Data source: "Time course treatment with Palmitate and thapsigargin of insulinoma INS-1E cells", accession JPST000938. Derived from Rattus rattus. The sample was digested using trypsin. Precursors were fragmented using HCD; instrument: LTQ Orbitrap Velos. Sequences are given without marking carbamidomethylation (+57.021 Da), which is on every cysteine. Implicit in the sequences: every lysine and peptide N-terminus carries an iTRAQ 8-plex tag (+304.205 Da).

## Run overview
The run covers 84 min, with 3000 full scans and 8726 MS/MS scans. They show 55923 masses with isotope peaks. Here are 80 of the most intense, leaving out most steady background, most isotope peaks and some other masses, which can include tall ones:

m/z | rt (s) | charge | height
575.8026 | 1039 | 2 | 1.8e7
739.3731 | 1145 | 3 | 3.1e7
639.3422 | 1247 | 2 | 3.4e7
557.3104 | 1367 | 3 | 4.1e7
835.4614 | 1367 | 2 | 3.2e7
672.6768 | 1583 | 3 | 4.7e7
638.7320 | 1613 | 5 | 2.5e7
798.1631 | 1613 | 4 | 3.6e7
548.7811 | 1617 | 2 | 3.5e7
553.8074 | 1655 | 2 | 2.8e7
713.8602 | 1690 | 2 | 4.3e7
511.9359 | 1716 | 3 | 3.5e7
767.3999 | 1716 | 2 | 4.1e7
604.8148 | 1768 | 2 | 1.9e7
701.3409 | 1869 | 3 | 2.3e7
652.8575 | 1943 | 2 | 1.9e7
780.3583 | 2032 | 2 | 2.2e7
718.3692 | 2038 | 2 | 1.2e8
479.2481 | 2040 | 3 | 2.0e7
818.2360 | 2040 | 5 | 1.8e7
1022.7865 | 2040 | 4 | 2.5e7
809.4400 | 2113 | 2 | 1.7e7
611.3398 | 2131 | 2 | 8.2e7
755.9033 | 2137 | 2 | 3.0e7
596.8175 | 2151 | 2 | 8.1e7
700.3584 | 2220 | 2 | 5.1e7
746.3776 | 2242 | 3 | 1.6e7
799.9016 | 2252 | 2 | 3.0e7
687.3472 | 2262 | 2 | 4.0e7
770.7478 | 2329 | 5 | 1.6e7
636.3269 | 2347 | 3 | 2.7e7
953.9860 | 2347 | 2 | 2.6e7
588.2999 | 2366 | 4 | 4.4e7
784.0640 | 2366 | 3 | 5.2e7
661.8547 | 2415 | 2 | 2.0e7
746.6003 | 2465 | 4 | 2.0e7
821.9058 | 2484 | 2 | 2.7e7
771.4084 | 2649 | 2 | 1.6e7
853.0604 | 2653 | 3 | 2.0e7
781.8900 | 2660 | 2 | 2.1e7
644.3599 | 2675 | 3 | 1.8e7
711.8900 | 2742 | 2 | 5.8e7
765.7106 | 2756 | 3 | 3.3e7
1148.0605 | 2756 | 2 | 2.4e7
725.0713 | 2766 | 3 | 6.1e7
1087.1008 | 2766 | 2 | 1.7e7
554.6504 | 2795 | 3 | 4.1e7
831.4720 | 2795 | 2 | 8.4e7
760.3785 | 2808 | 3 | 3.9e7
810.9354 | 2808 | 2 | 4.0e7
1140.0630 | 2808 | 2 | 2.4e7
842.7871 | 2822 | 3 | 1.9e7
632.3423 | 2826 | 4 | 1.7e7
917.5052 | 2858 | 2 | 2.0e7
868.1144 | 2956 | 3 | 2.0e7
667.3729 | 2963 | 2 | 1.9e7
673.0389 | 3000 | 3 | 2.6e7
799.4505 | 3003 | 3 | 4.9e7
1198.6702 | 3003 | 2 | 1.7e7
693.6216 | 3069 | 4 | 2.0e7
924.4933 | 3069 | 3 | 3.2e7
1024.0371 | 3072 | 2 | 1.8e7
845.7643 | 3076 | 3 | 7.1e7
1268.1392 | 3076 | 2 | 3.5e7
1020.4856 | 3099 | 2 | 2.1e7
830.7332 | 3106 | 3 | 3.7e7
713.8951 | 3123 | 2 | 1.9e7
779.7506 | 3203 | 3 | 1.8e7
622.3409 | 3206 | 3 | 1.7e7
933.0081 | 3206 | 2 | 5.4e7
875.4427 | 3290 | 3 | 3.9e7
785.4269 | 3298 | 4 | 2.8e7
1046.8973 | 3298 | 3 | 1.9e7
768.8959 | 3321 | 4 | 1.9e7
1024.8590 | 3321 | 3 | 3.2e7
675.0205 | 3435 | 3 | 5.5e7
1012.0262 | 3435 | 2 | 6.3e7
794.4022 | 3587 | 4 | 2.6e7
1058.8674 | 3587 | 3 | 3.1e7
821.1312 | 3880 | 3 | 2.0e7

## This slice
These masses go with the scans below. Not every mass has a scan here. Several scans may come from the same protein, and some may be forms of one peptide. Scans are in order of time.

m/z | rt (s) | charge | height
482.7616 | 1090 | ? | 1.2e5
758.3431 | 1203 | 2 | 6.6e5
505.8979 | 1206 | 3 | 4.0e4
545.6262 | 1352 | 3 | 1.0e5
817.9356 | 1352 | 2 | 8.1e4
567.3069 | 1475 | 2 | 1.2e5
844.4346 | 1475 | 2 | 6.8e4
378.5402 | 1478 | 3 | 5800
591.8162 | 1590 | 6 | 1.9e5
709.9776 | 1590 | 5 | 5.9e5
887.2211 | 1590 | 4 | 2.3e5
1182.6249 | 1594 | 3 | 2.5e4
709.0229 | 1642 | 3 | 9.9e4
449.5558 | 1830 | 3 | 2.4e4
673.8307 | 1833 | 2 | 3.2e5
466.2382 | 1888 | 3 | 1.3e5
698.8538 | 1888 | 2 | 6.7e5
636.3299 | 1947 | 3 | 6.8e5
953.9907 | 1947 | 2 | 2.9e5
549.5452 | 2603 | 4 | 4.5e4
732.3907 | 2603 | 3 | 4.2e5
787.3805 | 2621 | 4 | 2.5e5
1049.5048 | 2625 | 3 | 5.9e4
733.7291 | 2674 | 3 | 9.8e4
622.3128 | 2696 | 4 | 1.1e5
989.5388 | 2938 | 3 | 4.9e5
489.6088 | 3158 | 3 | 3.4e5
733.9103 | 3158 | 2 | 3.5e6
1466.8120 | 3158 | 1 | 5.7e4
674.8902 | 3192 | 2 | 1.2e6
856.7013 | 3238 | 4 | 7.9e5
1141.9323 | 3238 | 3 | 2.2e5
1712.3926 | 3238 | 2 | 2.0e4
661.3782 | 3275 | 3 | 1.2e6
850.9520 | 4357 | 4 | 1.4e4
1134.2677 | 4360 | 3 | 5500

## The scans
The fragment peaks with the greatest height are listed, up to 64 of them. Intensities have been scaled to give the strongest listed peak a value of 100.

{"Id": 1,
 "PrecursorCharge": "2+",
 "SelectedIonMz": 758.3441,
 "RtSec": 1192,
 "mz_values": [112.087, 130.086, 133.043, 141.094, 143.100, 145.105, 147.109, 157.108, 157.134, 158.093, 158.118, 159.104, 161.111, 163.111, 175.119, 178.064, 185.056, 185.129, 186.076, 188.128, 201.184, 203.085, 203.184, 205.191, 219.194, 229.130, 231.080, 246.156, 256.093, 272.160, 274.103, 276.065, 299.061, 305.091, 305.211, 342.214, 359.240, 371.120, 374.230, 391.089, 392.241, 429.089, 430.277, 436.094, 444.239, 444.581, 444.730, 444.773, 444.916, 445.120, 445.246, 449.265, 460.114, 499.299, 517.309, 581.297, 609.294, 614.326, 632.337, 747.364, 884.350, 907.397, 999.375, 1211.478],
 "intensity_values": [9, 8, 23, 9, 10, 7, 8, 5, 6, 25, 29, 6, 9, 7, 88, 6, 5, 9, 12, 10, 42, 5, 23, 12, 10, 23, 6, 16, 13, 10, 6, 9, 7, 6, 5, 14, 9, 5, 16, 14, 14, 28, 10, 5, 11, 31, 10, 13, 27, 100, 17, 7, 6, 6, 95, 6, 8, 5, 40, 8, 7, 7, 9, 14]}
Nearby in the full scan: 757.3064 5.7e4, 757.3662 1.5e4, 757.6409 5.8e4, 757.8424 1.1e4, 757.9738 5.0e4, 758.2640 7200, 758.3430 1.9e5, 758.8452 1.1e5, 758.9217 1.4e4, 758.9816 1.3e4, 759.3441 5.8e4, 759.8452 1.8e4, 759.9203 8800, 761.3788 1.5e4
Peak identities: 175.119 [y1 +R] | 246.156 [y2 +A] | 359.240 [y3 +L] | 430.277 [y4 +A] | 517.309 [y5 +S] | 632.337 [y6 +D] | 747.364 [y7 +D] | 907.397 [y8 +C] | 392.241 [b1 +S] | 449.265 [b2 +G] | 609.294 [b3 +C] | 884.350 [b5 +CD] | 999.375 [b6 +D] | 157.108 [y1-H2O] | 158.093 [y1-NH3] | 229.130 [y2-NH3] | 342.214 [y3-NH3] | 499.299 [y5-H2O] | 614.326 [y6-H2O] | 581.297 [a3] | 256.093 [int. DSA-H2O] | 272.160 [int. SAL] | 274.103 [int. DSA] | 391.089 [int. CDD] | 436.094 [int. CCD] | 112.087 [imm R-NH3] | 133.043 [imm C(cam)] | 305.211 [whole tag]
Shortlist:
* SGCCDDSALAR | confident, 99%

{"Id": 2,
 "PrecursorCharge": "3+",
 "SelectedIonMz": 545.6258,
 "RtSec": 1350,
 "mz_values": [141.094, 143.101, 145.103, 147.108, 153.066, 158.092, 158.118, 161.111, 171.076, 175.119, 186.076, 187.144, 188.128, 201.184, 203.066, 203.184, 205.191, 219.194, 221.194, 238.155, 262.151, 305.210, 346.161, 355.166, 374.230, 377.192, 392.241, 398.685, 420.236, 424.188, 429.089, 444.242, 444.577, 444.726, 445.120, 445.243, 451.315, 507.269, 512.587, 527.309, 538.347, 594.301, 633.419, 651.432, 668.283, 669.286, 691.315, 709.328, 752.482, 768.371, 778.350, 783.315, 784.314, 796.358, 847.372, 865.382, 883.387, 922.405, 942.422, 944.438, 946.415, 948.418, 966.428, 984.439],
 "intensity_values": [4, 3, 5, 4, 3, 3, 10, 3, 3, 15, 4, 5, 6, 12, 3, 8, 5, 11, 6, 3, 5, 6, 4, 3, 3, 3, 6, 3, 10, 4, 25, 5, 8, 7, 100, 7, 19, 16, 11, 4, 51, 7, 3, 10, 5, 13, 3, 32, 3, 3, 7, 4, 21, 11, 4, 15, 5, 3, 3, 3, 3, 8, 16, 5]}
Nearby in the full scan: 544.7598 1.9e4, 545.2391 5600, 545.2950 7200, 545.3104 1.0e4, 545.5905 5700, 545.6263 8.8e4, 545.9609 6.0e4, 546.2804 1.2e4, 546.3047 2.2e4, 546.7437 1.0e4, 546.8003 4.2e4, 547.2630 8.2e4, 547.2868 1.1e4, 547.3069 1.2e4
Peak identities: 451.315 [y1 +K] | 538.347 [y2 +S] | 651.432 [y3 +L] | 752.482 [y4 +T] | 392.241 [b1 +S] | 507.269 [b2 +D] | 594.301 [b3 +S] | 709.328 [b4 +D] | 796.358 [b5 +S] | 883.387 [b6 +S] | 984.439 [b7 +T] | 633.419 [y3-H2O] | 691.315 [b4-H2O] | 778.350 [b5-H2O] | 865.382 [b6-H2O] | 966.428 [b7-H2O] | 768.371 [a5] | 305.210 [whole tag]
Shortlist:
* SDSDSSTLSK | confident, 99%

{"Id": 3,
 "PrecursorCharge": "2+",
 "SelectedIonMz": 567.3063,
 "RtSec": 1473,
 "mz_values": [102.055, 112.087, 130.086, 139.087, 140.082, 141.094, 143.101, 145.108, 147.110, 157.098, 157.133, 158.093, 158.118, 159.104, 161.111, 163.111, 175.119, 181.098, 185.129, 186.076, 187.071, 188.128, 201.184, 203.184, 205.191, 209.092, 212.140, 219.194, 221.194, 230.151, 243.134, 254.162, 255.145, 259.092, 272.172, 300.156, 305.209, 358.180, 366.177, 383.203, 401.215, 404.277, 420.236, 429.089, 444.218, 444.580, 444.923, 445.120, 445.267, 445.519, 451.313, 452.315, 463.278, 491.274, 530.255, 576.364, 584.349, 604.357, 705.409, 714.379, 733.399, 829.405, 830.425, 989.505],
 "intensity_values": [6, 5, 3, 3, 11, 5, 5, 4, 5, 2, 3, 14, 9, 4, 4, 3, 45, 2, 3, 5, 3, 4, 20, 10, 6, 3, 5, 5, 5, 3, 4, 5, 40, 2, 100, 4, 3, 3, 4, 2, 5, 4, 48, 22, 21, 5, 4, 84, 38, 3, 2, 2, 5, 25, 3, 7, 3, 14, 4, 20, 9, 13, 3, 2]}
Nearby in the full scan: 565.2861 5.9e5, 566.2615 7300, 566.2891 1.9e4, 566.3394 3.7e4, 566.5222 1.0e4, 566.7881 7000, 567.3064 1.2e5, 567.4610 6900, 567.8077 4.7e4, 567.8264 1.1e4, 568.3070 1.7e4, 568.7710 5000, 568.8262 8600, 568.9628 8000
Peak identities: 175.119 [y1 +R] | 272.172 [y2 +P] | 401.215 [y3 +E] | 530.255 [y4 +E] | 714.379 [y6 +AL] | 420.236 [b1 +D] | 491.274 [b2 +A] | 604.357 [b3 +L] | 733.399 [b4 +E] | 158.093 [y1-NH3] | 254.162 [y2-H2O] | 255.145 [y2-NH3] | 383.203 [y3-H2O] | 463.278 [a2] | 576.364 [a3] | 705.409 [a4] | 157.133 [int. AL-CO] | 185.129 [int. AL] | 243.134 [int. LE] | 259.092 [int. EE] | 102.055 [imm E] | 112.087 [imm R-NH3] | 305.209 [whole tag]
Shortlist:
* DALEEPR | confident, 99%

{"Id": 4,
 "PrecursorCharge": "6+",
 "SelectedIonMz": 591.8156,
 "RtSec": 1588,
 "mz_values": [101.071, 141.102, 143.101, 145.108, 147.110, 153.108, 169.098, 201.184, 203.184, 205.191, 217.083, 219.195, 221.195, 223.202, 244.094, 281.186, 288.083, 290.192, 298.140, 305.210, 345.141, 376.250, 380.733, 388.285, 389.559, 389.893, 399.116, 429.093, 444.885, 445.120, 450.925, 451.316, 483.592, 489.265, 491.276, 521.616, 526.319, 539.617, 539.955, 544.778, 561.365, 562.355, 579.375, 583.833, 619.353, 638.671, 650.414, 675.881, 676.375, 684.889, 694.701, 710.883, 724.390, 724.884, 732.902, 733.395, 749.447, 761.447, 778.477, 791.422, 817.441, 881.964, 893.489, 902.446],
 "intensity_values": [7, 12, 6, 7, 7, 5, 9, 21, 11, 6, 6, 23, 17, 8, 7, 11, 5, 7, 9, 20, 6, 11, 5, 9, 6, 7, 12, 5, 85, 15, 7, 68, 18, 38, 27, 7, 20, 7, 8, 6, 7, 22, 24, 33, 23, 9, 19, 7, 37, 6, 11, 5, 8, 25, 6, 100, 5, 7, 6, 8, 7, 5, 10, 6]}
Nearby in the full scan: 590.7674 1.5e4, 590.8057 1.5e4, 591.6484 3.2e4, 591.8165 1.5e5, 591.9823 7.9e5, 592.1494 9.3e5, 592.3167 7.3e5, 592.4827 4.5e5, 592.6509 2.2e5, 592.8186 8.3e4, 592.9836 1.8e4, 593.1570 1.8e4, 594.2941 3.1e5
Peak identities: 451.316 [y1 +K] | 579.375 [y2 +Q] | 290.192 [y2²⁺] | 650.414 [y3 +A] | 778.477 [y4 +Q] | 893.489 [y5 +D] | 749.447 [y8²⁺ +AKT] | 376.250 [b1 +A] | 491.276 [b2 +D] | 526.319 [b5²⁺ +AGK] | 583.833 [b6²⁺ +D] | 676.375 [b8²⁺ +AN] | 733.395 [b9²⁺ +N] | 817.441 [b11²⁺ +PA] | 881.964 [b12²⁺ +E] | 561.365 [y2-H2O] | 562.355 [y2-NH3] | 761.447 [y4-NH3] | 489.265 [y6-NH3²⁺] | 724.390 [b9-H2O²⁺] | 724.884 [b9-NH3²⁺] | 141.102 [int. PA-CO] | 169.098 [int. PA] | 217.083 [int. TD] | 244.094 [int. EN] | 298.140 [int. PAE] | 345.141 [int. TDQ] | 101.071 [imm Q] | 305.210 [whole tag]
Shortlist:
* ADAGKDANNPAENGDAKTDQAQK | probable, 90%

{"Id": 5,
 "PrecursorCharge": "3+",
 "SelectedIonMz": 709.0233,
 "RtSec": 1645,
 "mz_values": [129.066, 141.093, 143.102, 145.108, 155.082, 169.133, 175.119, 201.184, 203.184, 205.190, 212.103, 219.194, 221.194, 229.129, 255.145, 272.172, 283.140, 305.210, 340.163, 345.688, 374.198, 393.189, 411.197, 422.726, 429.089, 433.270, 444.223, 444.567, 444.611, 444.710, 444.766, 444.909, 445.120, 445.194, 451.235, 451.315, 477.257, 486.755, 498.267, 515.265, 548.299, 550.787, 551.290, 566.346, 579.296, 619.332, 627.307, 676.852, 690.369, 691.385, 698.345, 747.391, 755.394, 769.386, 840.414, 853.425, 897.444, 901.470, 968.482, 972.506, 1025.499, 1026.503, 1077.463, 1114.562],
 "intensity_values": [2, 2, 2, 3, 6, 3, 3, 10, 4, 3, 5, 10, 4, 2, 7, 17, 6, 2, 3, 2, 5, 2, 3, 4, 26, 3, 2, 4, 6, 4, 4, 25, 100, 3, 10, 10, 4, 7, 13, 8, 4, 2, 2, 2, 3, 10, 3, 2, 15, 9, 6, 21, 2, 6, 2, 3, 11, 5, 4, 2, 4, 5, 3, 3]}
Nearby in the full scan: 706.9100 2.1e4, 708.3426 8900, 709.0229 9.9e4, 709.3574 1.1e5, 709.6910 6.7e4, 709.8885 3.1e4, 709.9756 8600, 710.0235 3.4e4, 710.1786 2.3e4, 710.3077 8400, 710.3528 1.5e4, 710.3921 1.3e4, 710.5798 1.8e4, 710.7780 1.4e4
Peak identities: 175.119 [y1 +R] | 272.172 [y2 +P] | 498.267 [y4 +PE] | 627.307 [y5 +E] | 698.345 [y6 +A] | 769.386 [y7 +A] | 840.414 [y8 +A] | 897.444 [y9 +G] | 968.482 [y10 +A] | 1025.499 [y11 +G] | 477.257 [b2 +GD] | 548.299 [b3 +A] | 619.332 [b4 +A] | 690.369 [b5 +A] | 747.391 [b6 +G] | 901.470 [b8 +PG] | 972.506 [b9 +A] | 255.145 [y2-NH3] | 212.103 [int. GPG] | 283.140 [int. AGPG] | 411.197 [int. PGAGAG] | 305.210 [whole tag] | 1026.503 [y11 isotope]
Shortlist:
* GDAAAGPGAGAGAGAAAEPEPR | confident, 99%

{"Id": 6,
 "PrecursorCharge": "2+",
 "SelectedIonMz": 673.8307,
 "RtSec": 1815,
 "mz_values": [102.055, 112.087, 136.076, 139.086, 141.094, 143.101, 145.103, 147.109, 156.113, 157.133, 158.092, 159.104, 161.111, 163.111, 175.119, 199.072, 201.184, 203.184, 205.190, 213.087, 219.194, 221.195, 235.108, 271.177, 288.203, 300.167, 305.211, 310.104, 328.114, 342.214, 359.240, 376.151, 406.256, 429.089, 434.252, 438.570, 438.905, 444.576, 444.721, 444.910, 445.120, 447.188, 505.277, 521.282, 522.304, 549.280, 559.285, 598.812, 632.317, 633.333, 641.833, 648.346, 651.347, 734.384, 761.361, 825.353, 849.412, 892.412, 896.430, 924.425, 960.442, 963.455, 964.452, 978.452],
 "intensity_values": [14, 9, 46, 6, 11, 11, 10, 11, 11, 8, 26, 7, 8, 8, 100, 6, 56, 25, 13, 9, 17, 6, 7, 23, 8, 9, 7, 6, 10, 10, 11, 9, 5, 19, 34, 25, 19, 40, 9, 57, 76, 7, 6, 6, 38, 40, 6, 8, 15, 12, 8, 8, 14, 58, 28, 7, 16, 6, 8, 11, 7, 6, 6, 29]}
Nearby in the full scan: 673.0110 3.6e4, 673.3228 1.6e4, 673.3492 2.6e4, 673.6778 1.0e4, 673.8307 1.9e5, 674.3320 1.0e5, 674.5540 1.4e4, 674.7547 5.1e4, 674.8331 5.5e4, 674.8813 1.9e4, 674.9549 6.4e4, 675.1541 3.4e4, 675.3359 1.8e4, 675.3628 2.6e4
Peak identities: 175.119 [y1 +R] | 288.203 [y2 +L] | 359.240 [y3 +A] | 522.304 [y4 +Y] | 651.347 [y5 +E] | 434.252 [b1 +E] | 549.280 [b2 +D] | 825.353 [b4 +M[Oxidation]E] | 158.092 [y1-NH3] | 271.177 [y2-NH3] | 342.214 [y3-NH3] | 505.277 [y4-NH3] | 633.333 [y5-H2O] | 734.384 [y6-CH4SO] | 849.412 [y7-CH4SO] | 632.317 [b3-CH4SO] | 761.361 [b4-CH4SO] | 924.425 [b5-CH4SO] | 406.256 [a1] | 521.282 [a2] | 641.833 [precursor-CH4SO²⁺] | 102.055 [imm E] | 112.087 [imm R-NH3] | 136.076 [imm Y] | 305.211 [whole tag]
Shortlist:
* EDM[Oxidation]EYALR | confident, 99%

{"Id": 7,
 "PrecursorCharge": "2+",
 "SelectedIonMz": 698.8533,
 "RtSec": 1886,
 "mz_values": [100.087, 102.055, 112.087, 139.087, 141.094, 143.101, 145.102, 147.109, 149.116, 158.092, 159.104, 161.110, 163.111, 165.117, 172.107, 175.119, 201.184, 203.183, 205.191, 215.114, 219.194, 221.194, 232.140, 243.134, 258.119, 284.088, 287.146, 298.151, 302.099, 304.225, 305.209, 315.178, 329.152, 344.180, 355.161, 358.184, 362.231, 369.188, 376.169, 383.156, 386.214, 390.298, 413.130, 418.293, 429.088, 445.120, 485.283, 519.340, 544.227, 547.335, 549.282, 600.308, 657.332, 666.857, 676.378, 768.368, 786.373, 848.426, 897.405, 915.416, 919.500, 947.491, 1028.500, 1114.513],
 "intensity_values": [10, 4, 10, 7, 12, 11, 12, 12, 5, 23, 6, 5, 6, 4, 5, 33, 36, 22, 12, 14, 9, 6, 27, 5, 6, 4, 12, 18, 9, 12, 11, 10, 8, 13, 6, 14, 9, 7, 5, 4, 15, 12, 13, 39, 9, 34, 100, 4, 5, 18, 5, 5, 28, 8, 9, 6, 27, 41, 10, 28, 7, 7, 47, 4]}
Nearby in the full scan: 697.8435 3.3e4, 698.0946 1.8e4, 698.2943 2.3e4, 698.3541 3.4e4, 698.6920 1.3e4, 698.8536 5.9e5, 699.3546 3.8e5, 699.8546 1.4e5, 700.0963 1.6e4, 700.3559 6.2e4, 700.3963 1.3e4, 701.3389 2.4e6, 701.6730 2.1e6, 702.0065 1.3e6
Peak identities: 175.119 [y1 +R] | 232.140 [y2 +G] | 549.282 [y5 +VAM[Oxidation]] | 418.293 [b1 +L] | 547.335 [b2 +E] | 676.378 [b3 +E] | 848.426 [b5 +GD] | 947.491 [b6 +V] | 158.092 [y1-NH3] | 215.114 [y2-NH3] | 315.178 [y3-CH4SO] | 386.214 [y4-CH4SO] | 485.283 [y5-CH4SO] | 600.308 [y6-CH4SO] | 657.332 [y7-CH4SO] | 786.373 [y8-CH4SO] | 915.416 [y9-CH4SO] | 390.298 [a1] | 519.340 [a2] | 919.500 [a6] | 666.857 [precursor-CH4SO²⁺] | 284.088 [int. EGD-H2O] | 302.099 [int. EGD] | 102.055 [imm E] | 112.087 [imm R-NH3] | 305.209 [whole tag]
Shortlist:
* LEEGDVAM[Oxidation]GR | confident, 99%

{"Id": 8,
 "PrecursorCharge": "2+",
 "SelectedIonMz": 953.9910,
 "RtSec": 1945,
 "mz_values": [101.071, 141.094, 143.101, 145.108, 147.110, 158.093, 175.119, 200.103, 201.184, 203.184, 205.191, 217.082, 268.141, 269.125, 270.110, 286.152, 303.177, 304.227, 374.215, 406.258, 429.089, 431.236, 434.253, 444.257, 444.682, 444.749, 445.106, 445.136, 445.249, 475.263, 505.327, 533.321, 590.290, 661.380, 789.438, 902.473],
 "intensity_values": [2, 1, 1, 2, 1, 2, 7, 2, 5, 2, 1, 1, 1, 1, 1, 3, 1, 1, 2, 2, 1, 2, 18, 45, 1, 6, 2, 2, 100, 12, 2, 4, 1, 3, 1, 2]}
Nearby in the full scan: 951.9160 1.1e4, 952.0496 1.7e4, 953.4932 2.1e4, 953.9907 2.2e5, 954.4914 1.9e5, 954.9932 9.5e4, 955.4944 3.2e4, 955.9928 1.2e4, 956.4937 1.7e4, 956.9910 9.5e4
Peak identities: 175.119 [y1 +R] | 303.177 [y2 +Q] | 374.215 [y3 +A] | 475.263 [y4 +T] | 590.290 [y5 +D] | 902.473 [y8 +AQI] | 434.253 [b1 +E] | 533.321 [b2 +V] | 661.380 [b3 +Q] | 789.438 [b4 +Q] | 158.093 [y1-NH3] | 286.152 [y2-NH3] | 406.258 [a1] | 505.327 [a2] | 101.071 [imm Q]
Shortlist:
* EVQQSEAQIDTAQR | confident, 99%

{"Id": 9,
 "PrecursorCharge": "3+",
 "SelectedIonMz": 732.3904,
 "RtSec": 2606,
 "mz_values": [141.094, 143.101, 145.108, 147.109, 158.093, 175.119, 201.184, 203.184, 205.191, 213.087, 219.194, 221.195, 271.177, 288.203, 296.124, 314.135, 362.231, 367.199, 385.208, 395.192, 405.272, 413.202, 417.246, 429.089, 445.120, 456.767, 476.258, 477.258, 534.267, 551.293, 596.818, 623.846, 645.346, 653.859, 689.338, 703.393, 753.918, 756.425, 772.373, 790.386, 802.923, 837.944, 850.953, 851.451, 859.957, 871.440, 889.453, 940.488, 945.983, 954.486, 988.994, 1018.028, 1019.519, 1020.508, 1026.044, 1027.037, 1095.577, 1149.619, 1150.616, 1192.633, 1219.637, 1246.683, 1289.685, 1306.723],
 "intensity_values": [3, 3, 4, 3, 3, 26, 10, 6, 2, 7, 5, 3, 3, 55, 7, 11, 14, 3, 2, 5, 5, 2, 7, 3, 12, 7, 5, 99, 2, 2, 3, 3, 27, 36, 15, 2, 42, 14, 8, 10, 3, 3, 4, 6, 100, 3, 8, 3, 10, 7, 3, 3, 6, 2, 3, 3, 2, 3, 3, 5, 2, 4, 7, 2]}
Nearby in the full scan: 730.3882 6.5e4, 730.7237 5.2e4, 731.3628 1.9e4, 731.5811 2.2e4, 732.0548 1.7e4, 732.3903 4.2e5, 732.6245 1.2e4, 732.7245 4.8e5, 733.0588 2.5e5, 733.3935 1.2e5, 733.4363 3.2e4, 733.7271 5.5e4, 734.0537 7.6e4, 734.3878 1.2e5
Peak identities: 175.119 [y1 +R] | 288.203 [y2 +L] | 417.246 [y3 +E] | 756.425 [y6 +PLE] | 456.767 [y7²⁺ +R] | 653.859 [y11²⁺] | 703.393 [y12²⁺ +V] | 753.918 [y13²⁺ +T] | 859.957 [y15²⁺ +PD] | 362.231 [b1 +G] | 477.258 [b2 +D] | 689.338 [b4 +PD] | 790.386 [b5 +T] | 889.453 [b6 +V] | 954.486 [b15²⁺] | 158.093 [y1-NH3] | 271.177 [y2-NH3] | 1095.577 [y9-NH3] | 1192.633 [y10-NH3] | 596.818 [y10-NH3²⁺] | 1289.685 [y11-NH3] | 645.346 [y11-NH3²⁺] | 802.923 [y14-NH3²⁺] | 850.953 [y15-H2O²⁺] | 851.451 [y15-NH3²⁺] | 772.373 [b5-H2O] | 871.440 [b6-H2O] | 213.087 [int. DP] | 296.124 [int. PDT-H2O] | 314.135 [int. PDT] | 395.192 [int. PPAE] | 413.202 [int. PDTV] | 551.293 [int. PPAER]
Shortlist:
* GDPDTVPPAERPLEELR | confident, 99%

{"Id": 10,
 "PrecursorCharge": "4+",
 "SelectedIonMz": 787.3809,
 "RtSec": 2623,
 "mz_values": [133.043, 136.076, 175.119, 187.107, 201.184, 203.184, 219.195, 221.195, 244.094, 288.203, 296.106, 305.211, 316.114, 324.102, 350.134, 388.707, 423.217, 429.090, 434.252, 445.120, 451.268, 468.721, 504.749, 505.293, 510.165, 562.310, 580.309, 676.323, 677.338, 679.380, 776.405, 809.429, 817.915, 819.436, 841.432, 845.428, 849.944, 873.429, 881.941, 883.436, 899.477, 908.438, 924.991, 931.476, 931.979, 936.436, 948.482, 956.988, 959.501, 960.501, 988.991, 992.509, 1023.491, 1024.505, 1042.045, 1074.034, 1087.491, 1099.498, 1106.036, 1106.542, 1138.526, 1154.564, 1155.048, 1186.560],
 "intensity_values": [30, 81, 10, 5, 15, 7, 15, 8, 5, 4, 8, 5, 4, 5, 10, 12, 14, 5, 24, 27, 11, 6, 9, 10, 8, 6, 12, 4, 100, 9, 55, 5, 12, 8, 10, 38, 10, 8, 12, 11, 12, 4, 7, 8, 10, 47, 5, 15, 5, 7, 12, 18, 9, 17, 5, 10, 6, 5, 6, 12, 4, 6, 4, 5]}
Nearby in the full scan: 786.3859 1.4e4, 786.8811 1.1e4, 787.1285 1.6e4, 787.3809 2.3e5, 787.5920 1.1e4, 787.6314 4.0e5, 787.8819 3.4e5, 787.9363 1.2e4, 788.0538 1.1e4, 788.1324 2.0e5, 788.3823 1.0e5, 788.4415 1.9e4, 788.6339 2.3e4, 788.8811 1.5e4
Peak identities: 175.119 [y1 +R] | 288.203 [y2 +L] | 451.268 [y3 +Y] | 580.309 [y4 +E] | 679.380 [y5 +V] | 883.436 [y7 +GM[Oxidation]] | 1087.491 [y9 +GM[Oxidation]] | 817.915 [y11²⁺ +KD] | 881.941 [y12²⁺ +Q] | 931.476 [y13²⁺ +V] | 988.991 [y14²⁺ +D] | 1024.505 [y15²⁺ +A] | 1106.036 [y16²⁺ +Y] | 434.252 [b1 +E] | 505.293 [b2 +A] | 562.310 [b3 +G] | 677.338 [b4 +D] | 776.405 [b5 +V] | 936.436 [b6 +C] | 1099.498 [b7 +Y] | 819.436 [y7-CH4SO] | 1023.491 [y9-CH4SO] | 1138.526 [y10-CH4SO] | 849.944 [y12-CH4SO²⁺] | 873.429 [y12-NH3²⁺] | 899.477 [y13-CH4SO²⁺] | 956.988 [y14-CH4SO²⁺] | 992.509 [y15-CH4SO²⁺] | 1074.034 [y16-CH4SO²⁺] | 908.438 [a6] | 244.094 [int. AGD] | 296.106 [int. CY-CO] | 324.102 [int. CY] | 350.134 [int. YAD] | 510.165 [int. CYAD] | 133.043 [imm C(cam)] | 136.076 [imm Y] | 305.211 [whole tag] | 931.979 [y13²⁺ isotope] | 1106.542 [y16²⁺ isotope]
Shortlist:
* EAGDVCYADVQKDGM[Oxidation]GM[Oxidation]VEYLR | confident, 99%

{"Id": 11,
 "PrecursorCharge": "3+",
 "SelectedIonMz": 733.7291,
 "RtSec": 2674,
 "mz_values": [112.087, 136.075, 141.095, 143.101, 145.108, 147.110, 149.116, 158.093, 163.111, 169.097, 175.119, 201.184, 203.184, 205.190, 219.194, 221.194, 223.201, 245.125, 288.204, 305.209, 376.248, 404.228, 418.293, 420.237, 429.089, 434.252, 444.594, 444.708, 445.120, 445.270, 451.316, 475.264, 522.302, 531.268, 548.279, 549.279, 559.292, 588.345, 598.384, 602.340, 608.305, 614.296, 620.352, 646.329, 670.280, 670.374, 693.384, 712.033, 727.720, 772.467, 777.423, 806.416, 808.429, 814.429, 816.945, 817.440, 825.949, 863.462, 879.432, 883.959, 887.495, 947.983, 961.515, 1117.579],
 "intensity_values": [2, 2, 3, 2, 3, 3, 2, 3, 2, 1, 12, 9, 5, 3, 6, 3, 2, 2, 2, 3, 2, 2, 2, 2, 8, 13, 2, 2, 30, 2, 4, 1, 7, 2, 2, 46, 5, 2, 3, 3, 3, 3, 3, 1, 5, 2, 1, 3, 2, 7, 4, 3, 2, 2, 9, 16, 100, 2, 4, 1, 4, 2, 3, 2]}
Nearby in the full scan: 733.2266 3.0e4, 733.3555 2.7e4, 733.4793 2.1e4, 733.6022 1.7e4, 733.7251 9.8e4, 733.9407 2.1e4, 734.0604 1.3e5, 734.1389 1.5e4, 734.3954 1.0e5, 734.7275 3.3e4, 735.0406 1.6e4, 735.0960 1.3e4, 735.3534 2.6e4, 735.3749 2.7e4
Peak identities: 175.119 [y1 +R] | 404.228 [y4 +AAS] | 475.264 [y5 +A] | 588.345 [y6 +L] | 772.467 [y8 +AL] | 887.495 [y9 +D] | 522.302 [y10²⁺ +R] | 693.384 [y14²⁺] | 777.423 [y16²⁺ +PA] | 825.949 [y17²⁺ +P] | 434.252 [b1 +E] | 549.279 [b2 +D] | 646.329 [b3 +P] | 814.429 [b5 +PA] | 806.416 [b13²⁺] | 158.093 [y1-NH3] | 245.125 [y2-NH3] | 816.945 [y17-H2O²⁺] | 817.440 [y17-NH3²⁺] | 531.268 [b2-H2O] | 727.720 [precursor-H2O³⁺] | 169.097 [int. PA] | 112.087 [imm R-NH3] | 305.209 [whole tag]
Shortlist:
* EDPPAVAGDRDALLAAASR | confident, 99%

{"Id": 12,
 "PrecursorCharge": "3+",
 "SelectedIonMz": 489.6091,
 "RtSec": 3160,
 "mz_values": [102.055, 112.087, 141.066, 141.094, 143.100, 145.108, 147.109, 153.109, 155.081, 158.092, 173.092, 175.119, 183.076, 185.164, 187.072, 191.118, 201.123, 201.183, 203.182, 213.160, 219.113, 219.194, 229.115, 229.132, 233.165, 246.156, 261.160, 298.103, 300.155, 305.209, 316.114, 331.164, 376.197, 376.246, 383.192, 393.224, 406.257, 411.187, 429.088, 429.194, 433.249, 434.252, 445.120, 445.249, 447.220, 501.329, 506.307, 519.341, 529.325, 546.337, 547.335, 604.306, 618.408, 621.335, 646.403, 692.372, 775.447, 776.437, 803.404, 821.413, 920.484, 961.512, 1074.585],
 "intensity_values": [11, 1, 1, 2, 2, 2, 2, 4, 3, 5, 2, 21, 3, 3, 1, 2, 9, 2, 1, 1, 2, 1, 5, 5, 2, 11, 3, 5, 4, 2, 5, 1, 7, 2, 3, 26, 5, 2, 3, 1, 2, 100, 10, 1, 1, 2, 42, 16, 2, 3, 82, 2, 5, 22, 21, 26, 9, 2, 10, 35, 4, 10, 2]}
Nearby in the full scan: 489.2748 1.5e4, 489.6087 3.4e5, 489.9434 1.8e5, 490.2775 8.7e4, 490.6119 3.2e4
Peak identities: 175.119 [y1 +R] | 246.156 [y2 +A] | 393.224 [y3 +F] | 506.307 [y4 +L] | 621.335 [y5 +D] | 692.372 [y6 +A] | 821.413 [y7 +E] | 920.484 [y8 +V] | 434.252 [b1 +E] | 547.335 [b2 +L] | 646.403 [b3 +V] | 775.447 [b4 +E] | 961.512 [b6 +AD] | 1074.585 [b7 +L] | 158.092 [y1-NH3] | 229.132 [y2-NH3] | 376.197 [y3-NH3] | 604.306 [y5-NH3] | 803.404 [y7-H2O] | 529.325 [b2-H2O] | 406.257 [a1] | 519.341 [a2] | 618.408 [a3] | 185.164 [int. LV-CO] | 187.072 [int. AD] | 191.118 [int. FA-CO] | 201.123 [int. VE-CO] | 213.160 [int. LV] | 219.113 [int. FA] | 229.115 [int. VE] | 233.165 [int. LF-CO] | 261.160 [int. LF] | 298.103 [int. EAD-H2O] | 300.155 [int. VEA] | 316.114 [int. EAD] | 429.194 [int. EADL] | 447.220 [int. ADLF] | 102.055 [imm E] | 112.087 [imm R-NH3] | 305.209 [whole tag] | 776.437 [b4 isotope]
Shortlist:
* ELVEADLFAR | confident, 99%

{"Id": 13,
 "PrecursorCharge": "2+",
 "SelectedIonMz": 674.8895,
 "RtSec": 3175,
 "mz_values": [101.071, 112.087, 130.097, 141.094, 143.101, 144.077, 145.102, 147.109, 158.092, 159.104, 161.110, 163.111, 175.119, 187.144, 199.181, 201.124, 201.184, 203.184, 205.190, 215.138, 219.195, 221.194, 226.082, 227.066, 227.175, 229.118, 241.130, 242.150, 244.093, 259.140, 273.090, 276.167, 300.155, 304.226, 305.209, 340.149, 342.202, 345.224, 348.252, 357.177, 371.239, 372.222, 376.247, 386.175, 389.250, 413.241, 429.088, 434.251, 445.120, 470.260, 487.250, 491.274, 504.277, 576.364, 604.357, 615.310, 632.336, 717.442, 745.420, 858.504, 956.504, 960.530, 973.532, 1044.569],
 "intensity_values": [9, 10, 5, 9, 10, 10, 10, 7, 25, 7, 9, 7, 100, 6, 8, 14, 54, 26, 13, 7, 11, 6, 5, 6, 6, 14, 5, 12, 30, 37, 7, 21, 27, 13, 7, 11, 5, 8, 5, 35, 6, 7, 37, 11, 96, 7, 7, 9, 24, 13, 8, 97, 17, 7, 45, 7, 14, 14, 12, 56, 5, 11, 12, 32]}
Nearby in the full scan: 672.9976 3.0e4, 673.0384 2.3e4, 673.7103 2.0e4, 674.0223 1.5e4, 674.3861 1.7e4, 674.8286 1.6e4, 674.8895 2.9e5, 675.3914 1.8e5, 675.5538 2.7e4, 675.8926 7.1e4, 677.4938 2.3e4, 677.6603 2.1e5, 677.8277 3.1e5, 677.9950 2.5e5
Peak identities: 175.119 [y1 +R] | 276.167 [y2 +T] | 389.250 [y3 +I] | 504.277 [y4 +D] | 632.336 [y5 +Q] | 745.420 [y6 +L] | 858.504 [y7 +L] | 973.532 [y8 +D] | 376.247 [b1 +A] | 491.274 [b2 +D] | 604.357 [b3 +L] | 717.442 [b4 +L] | 960.530 [b6 +QD] | 158.092 [y1-NH3] | 259.140 [y2-NH3] | 371.239 [y3-H2O] | 372.222 [y3-NH3] | 487.250 [y4-NH3] | 615.310 [y5-NH3] | 956.504 [y8-NH3] | 348.252 [a1] | 576.364 [a3] | 187.144 [int. IT-CO] | 199.181 [int. LL-CO] | 201.124 [int. DL-CO] | 215.138 [int. IT] | 227.175 [int. LL] | 229.118 [int. DL] | 242.150 [int. LQ] | 244.093 [int. QD] | 342.202 [int. DLL] | 357.177 [int. LQD] | 470.260 [int. DLLQ] | 101.071 [imm Q] | 112.087 [imm R-NH3] | 305.209 [whole tag]
Shortlist:
* ADLLQDITR | confident, 99%

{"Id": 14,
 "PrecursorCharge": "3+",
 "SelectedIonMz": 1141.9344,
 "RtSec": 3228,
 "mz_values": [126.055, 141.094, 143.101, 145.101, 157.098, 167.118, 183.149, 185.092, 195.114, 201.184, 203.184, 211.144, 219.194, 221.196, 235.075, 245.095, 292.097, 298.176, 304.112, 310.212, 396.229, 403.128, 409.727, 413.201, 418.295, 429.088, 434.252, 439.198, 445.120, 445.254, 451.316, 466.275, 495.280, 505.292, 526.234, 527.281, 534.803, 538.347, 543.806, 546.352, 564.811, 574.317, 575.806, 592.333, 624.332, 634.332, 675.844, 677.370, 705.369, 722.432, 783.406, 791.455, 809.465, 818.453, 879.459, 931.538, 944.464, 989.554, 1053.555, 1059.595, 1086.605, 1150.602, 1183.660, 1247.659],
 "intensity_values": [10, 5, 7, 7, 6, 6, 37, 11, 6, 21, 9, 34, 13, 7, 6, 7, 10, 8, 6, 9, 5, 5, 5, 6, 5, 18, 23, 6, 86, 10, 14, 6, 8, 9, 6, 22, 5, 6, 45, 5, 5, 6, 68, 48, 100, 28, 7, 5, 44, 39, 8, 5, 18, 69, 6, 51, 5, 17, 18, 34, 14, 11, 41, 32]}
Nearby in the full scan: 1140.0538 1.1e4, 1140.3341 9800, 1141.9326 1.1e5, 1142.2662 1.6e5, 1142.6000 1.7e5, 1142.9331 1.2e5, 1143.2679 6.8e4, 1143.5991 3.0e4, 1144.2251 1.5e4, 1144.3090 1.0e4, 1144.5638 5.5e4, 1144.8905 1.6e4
Peak identities: 451.316 [y1 +K] | 538.347 [y2 +S] | 722.432 [y4 +PS] | 809.465 [y5 +S] | 1053.555 [y7 +PM[Oxidation]] | 527.281 [y7²⁺] | 1150.602 [y8 +P] | 575.806 [y8²⁺] | 1247.659 [y9 +P] | 624.332 [y9²⁺] | 434.252 [b1 +E] | 505.292 [b2 +A] | 634.332 [b3 +E] | 705.369 [b4 +A] | 818.453 [b5 +L] | 931.538 [b6 +L] | 1059.595 [b7 +Q] | 791.455 [y5-H2O] | 396.229 [y5-H2O²⁺] | 989.554 [y7-CH4SO] | 495.280 [y7-CH4SO²⁺] | 1086.605 [y8-CH4SO] | 543.806 [y8-CH4SO²⁺] | 1183.660 [y9-CH4SO] | 592.333 [y9-CH4SO²⁺] | 677.370 [a4] | 157.098 [int. SP-CO] | 167.118 [int. PP-CO] | 183.149 [int. PI-CO] | 185.092 [int. SP] | 195.114 [int. PP] | 211.144 [int. PI] | 235.075 [int. SM[Oxidation]] | 245.095 [int. PM[Oxidation]] | 292.097 [int. SM[Oxidation]G] | 298.176 [int. SPI] | 304.112 [int. TDS] | 310.212 [int. PIV] | 413.201 [int. DSPI] | 439.198 [int. PPPM[Oxidation]] | 526.234 [int. PPPM[Oxidation]S]
Shortlist:
* EAEALLQSM[Oxidation]GLTTDSPIVPPPM[Oxidation]SPSSK | confident, 99%

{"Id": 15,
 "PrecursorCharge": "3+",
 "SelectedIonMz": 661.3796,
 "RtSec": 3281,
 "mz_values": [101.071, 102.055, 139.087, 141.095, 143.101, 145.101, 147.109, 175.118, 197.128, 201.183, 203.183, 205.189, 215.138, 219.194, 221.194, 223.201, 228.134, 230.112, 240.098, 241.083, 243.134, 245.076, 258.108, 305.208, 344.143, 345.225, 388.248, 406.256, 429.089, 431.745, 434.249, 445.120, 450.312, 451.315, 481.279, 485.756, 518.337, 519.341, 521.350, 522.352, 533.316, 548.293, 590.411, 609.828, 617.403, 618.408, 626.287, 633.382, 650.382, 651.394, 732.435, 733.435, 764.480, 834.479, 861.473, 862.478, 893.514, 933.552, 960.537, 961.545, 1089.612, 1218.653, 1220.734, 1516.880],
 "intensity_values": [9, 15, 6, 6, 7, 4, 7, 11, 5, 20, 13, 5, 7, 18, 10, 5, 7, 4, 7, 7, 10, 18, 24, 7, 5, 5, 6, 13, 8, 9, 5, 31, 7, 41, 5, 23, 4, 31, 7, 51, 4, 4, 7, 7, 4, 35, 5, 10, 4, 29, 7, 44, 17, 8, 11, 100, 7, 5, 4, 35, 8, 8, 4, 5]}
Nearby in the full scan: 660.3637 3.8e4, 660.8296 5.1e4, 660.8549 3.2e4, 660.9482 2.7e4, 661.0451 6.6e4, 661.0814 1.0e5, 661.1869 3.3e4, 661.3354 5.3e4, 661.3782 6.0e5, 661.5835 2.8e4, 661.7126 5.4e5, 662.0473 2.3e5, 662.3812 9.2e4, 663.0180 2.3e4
Peak identities: 451.315 [y1 +K] | 522.352 [y2 +A] | 651.394 [y3 +E] | 764.480 [y4 +L] | 893.514 [y5 +E] | 406.256 [b1 +T] | 519.341 [b2 +L] | 618.408 [b3 +V] | 733.435 [b4 +D] | 862.478 [b5 +E] | 961.545 [b6 +V] | 1089.612 [b7 +Q] | 1218.653 [b8 +E] | 633.382 [y3-H2O] | 590.411 [a3] | 834.479 [a5] | 933.552 [a6] | 215.138 [int. EL-CO] | 228.134 [int. VQ] | 230.112 [int. QE-CO] | 240.098 [int. QE-H2O] | 243.134 [int. EL] | 245.076 [int. DE] | 258.108 [int. QE] | 344.143 [int. VDE] | 101.071 [imm Q] | 102.055 [imm E] | 305.208 [whole tag]
Shortlist:
* TLVDEVQELEAK | confident, 99%

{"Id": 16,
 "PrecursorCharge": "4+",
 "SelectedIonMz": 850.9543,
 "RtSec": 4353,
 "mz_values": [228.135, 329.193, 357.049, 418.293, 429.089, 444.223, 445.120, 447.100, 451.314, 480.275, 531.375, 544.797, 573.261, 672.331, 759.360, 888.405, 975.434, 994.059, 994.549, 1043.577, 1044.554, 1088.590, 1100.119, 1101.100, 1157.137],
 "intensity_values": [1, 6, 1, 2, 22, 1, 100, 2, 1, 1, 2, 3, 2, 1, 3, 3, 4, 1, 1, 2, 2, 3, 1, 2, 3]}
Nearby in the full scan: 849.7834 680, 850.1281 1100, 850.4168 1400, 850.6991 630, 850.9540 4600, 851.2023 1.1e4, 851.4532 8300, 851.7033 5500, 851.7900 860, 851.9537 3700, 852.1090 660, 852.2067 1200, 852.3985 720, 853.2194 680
Peak identities: 329.193 [y3 +GPR] | 444.223 [y4 +D] | 573.261 [y5 +E] | 672.331 [y6 +V] | 759.360 [y7 +S] | 888.405 [y8 +E] | 975.434 [y9 +S] | 418.293 [b1 +L] | 531.375 [b2 +L] | 1088.590 [b7] | 1043.577 [b16²⁺] | 1100.119 [b17²⁺ +I] | 1157.137 [b18²⁺ +N]
Shortlist:
* LLAENNEIISNIRDSVINLSESVEDGPR | confident, 99%

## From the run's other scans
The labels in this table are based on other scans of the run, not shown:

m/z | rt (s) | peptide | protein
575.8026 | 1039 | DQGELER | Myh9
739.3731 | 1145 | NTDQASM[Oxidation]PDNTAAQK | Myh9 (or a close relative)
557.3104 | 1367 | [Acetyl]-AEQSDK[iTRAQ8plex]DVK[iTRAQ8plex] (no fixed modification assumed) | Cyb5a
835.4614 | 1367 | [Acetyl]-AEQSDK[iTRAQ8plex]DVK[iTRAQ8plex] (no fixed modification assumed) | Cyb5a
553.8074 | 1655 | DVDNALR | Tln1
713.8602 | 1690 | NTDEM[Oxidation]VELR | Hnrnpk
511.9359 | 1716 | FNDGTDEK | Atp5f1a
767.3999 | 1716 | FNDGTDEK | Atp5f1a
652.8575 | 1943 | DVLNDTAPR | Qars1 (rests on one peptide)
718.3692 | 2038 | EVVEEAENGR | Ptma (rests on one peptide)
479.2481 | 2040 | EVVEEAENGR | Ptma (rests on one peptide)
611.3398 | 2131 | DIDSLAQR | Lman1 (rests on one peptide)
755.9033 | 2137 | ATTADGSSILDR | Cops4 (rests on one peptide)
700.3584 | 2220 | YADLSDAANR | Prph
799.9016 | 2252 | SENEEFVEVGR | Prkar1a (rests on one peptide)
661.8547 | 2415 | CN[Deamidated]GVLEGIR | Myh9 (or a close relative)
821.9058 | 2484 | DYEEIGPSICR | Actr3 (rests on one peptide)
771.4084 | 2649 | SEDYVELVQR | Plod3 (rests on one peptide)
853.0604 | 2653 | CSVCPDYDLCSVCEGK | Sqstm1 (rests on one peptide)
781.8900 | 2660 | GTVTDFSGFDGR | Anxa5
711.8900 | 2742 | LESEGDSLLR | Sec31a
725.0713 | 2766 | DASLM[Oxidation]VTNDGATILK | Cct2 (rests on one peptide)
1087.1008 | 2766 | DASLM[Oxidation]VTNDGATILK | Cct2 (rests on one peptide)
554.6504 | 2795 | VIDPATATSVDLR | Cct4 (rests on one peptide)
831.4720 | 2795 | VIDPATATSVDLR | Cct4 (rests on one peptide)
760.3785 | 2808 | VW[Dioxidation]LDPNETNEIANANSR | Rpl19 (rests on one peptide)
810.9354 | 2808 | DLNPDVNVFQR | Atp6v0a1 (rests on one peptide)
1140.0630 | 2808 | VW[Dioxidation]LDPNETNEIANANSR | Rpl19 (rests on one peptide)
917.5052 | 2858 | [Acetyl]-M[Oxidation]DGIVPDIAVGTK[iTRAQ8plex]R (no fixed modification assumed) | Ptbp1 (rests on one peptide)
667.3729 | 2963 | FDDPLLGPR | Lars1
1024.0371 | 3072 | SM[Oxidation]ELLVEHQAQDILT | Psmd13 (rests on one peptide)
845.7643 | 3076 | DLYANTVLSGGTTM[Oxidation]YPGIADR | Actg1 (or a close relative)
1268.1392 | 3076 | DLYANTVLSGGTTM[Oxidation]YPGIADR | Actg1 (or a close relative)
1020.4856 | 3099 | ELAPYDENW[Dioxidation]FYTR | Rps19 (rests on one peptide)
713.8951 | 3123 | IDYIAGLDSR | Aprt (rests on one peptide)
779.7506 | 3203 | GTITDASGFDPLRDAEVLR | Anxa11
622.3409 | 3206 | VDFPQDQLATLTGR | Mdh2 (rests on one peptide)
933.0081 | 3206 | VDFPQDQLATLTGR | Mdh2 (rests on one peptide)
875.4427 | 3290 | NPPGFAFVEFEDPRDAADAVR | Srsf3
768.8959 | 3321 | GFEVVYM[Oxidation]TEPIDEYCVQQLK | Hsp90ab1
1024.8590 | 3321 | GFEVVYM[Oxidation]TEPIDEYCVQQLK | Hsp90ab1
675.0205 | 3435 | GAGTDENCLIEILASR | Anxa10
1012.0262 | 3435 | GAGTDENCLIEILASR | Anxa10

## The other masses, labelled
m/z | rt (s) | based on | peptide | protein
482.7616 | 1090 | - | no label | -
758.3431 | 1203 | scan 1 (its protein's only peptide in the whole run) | SGCCDDSALAR | Camsap3 (rests on one peptide)
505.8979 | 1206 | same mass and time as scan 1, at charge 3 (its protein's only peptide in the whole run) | SGCCDDSALAR | Camsap3 (rests on one peptide)
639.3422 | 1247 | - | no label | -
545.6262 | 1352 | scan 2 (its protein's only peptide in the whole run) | SDSDSSTLSK | Wwc1 (rests on one peptide)
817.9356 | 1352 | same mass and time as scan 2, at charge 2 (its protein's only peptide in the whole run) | SDSDSSTLSK | Wwc1 (rests on one peptide)
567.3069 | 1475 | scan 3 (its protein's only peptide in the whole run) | DALEEPR | Usp42 (rests on one peptide)
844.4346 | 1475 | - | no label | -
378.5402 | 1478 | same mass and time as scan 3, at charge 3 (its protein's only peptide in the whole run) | DALEEPR | Usp42 (rests on one peptide)
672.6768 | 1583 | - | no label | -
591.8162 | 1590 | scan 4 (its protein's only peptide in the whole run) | ADAGKDANNPAENGDAKTDQAQK | Non-histone chromosomal protein HMG-17 (A0A8I6AC51) (rests on one peptide)
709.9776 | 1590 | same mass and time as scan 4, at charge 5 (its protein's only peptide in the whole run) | ADAGKDANNPAENGDAKTDQAQK | Non-histone chromosomal protein HMG-17 (A0A8I6AC51) (rests on one peptide)
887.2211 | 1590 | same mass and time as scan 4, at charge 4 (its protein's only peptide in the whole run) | ADAGKDANNPAENGDAKTDQAQK | Non-histone chromosomal protein HMG-17 (A0A8I6AC51) (rests on one peptide)
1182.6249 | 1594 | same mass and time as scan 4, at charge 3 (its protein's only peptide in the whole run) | ADAGKDANNPAENGDAKTDQAQK | Non-histone chromosomal protein HMG-17 (A0A8I6AC51) (rests on one peptide)
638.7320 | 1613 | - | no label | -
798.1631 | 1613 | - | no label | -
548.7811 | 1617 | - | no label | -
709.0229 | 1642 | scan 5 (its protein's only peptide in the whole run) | GDAAAGPGAGAGAGAAAEPEPR | Nxn (rests on one peptide)
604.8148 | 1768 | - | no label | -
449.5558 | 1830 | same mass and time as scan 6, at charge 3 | EDM[Oxidation]EYALR | Srsf9
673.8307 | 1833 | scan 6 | EDM[Oxidation]EYALR | Srsf9
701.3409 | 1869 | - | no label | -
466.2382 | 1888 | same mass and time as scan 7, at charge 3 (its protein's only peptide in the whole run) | LEEGDVAM[Oxidation]GR | Pdcd11 (rests on one peptide)
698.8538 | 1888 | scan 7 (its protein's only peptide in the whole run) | LEEGDVAM[Oxidation]GR | Pdcd11 (rests on one peptide)
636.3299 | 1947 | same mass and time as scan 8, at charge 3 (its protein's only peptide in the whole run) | EVQQSEAQIDTAQR | Ddx27 (rests on one peptide)
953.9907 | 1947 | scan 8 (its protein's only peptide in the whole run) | EVQQSEAQIDTAQR | Ddx27 (rests on one peptide)
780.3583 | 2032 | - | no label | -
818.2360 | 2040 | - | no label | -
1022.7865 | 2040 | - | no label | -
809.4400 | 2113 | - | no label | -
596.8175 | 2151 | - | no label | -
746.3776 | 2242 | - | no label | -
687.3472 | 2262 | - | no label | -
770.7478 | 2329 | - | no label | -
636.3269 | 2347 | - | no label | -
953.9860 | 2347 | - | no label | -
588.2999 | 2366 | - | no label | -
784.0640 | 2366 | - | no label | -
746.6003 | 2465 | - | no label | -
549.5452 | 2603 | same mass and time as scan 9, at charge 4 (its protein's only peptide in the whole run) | GDPDTVPPAERPLEELR | Rtn2 (rests on one peptide)
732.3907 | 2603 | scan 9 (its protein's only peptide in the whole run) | GDPDTVPPAERPLEELR | Rtn2 (rests on one peptide)
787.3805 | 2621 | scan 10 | EAGDVCYADVQKDGM[Oxidation]GM[Oxidation]VEYLR | Srsf9
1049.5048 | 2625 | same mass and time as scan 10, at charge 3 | EAGDVCYADVQKDGM[Oxidation]GM[Oxidation]VEYLR | Srsf9
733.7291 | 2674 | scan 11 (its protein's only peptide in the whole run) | EDPPAVAGDRDALLAAASR | Larp1b (rests on one peptide)
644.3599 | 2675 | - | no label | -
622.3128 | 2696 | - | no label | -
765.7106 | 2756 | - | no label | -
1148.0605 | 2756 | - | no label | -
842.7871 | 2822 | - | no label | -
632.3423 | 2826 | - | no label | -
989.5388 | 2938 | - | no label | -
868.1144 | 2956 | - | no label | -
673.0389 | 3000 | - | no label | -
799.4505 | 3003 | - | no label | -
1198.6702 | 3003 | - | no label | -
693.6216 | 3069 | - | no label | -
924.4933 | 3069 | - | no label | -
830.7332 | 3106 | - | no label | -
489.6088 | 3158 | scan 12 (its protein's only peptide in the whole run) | ELVEADLFAR | Rnf14 (rests on one peptide)
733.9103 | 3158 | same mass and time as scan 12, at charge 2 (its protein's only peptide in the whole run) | ELVEADLFAR | Rnf14 (rests on one peptide)
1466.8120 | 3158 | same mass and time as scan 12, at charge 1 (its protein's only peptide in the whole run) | ELVEADLFAR | Rnf14 (rests on one peptide)
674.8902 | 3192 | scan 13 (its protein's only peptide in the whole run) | ADLLQDITR | Vmac (rests on one peptide)
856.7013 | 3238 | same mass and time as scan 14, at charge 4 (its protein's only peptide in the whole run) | EAEALLQSM[Oxidation]GLTTDSPIVPPPM[Oxidation]SPSSK | Dync1i2 (or a close relative) (rests on one peptide)
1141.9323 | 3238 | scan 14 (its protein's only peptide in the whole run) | EAEALLQSM[Oxidation]GLTTDSPIVPPPM[Oxidation]SPSSK | Dync1i2 (or a close relative) (rests on one peptide)
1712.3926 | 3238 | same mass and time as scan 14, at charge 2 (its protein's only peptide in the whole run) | EAEALLQSM[Oxidation]GLTTDSPIVPPPM[Oxidation]SPSSK | Dync1i2 (or a close relative) (rests on one peptide)
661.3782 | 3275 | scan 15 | TLVDEVQELEAK | Atp8a1
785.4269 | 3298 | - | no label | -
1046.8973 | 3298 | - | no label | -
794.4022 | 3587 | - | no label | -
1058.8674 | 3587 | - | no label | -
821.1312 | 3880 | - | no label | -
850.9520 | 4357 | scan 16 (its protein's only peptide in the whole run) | LLAENNEIISNIRDSVINLSESVEDGPR | Man2a1 (rests on one peptide)
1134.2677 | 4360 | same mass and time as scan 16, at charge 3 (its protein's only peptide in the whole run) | LLAENNEIISNIRDSVINLSESVEDGPR | Man2a1 (rests on one peptide)

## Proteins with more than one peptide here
- Scans 6 and 10: 2 peptides of Serine/arginine-rich splicing factor 9 (Srsf9, Q5PPI1, Rattus norvegicus). These scans cover residues 133-154 and 156-163 of its 221 residues.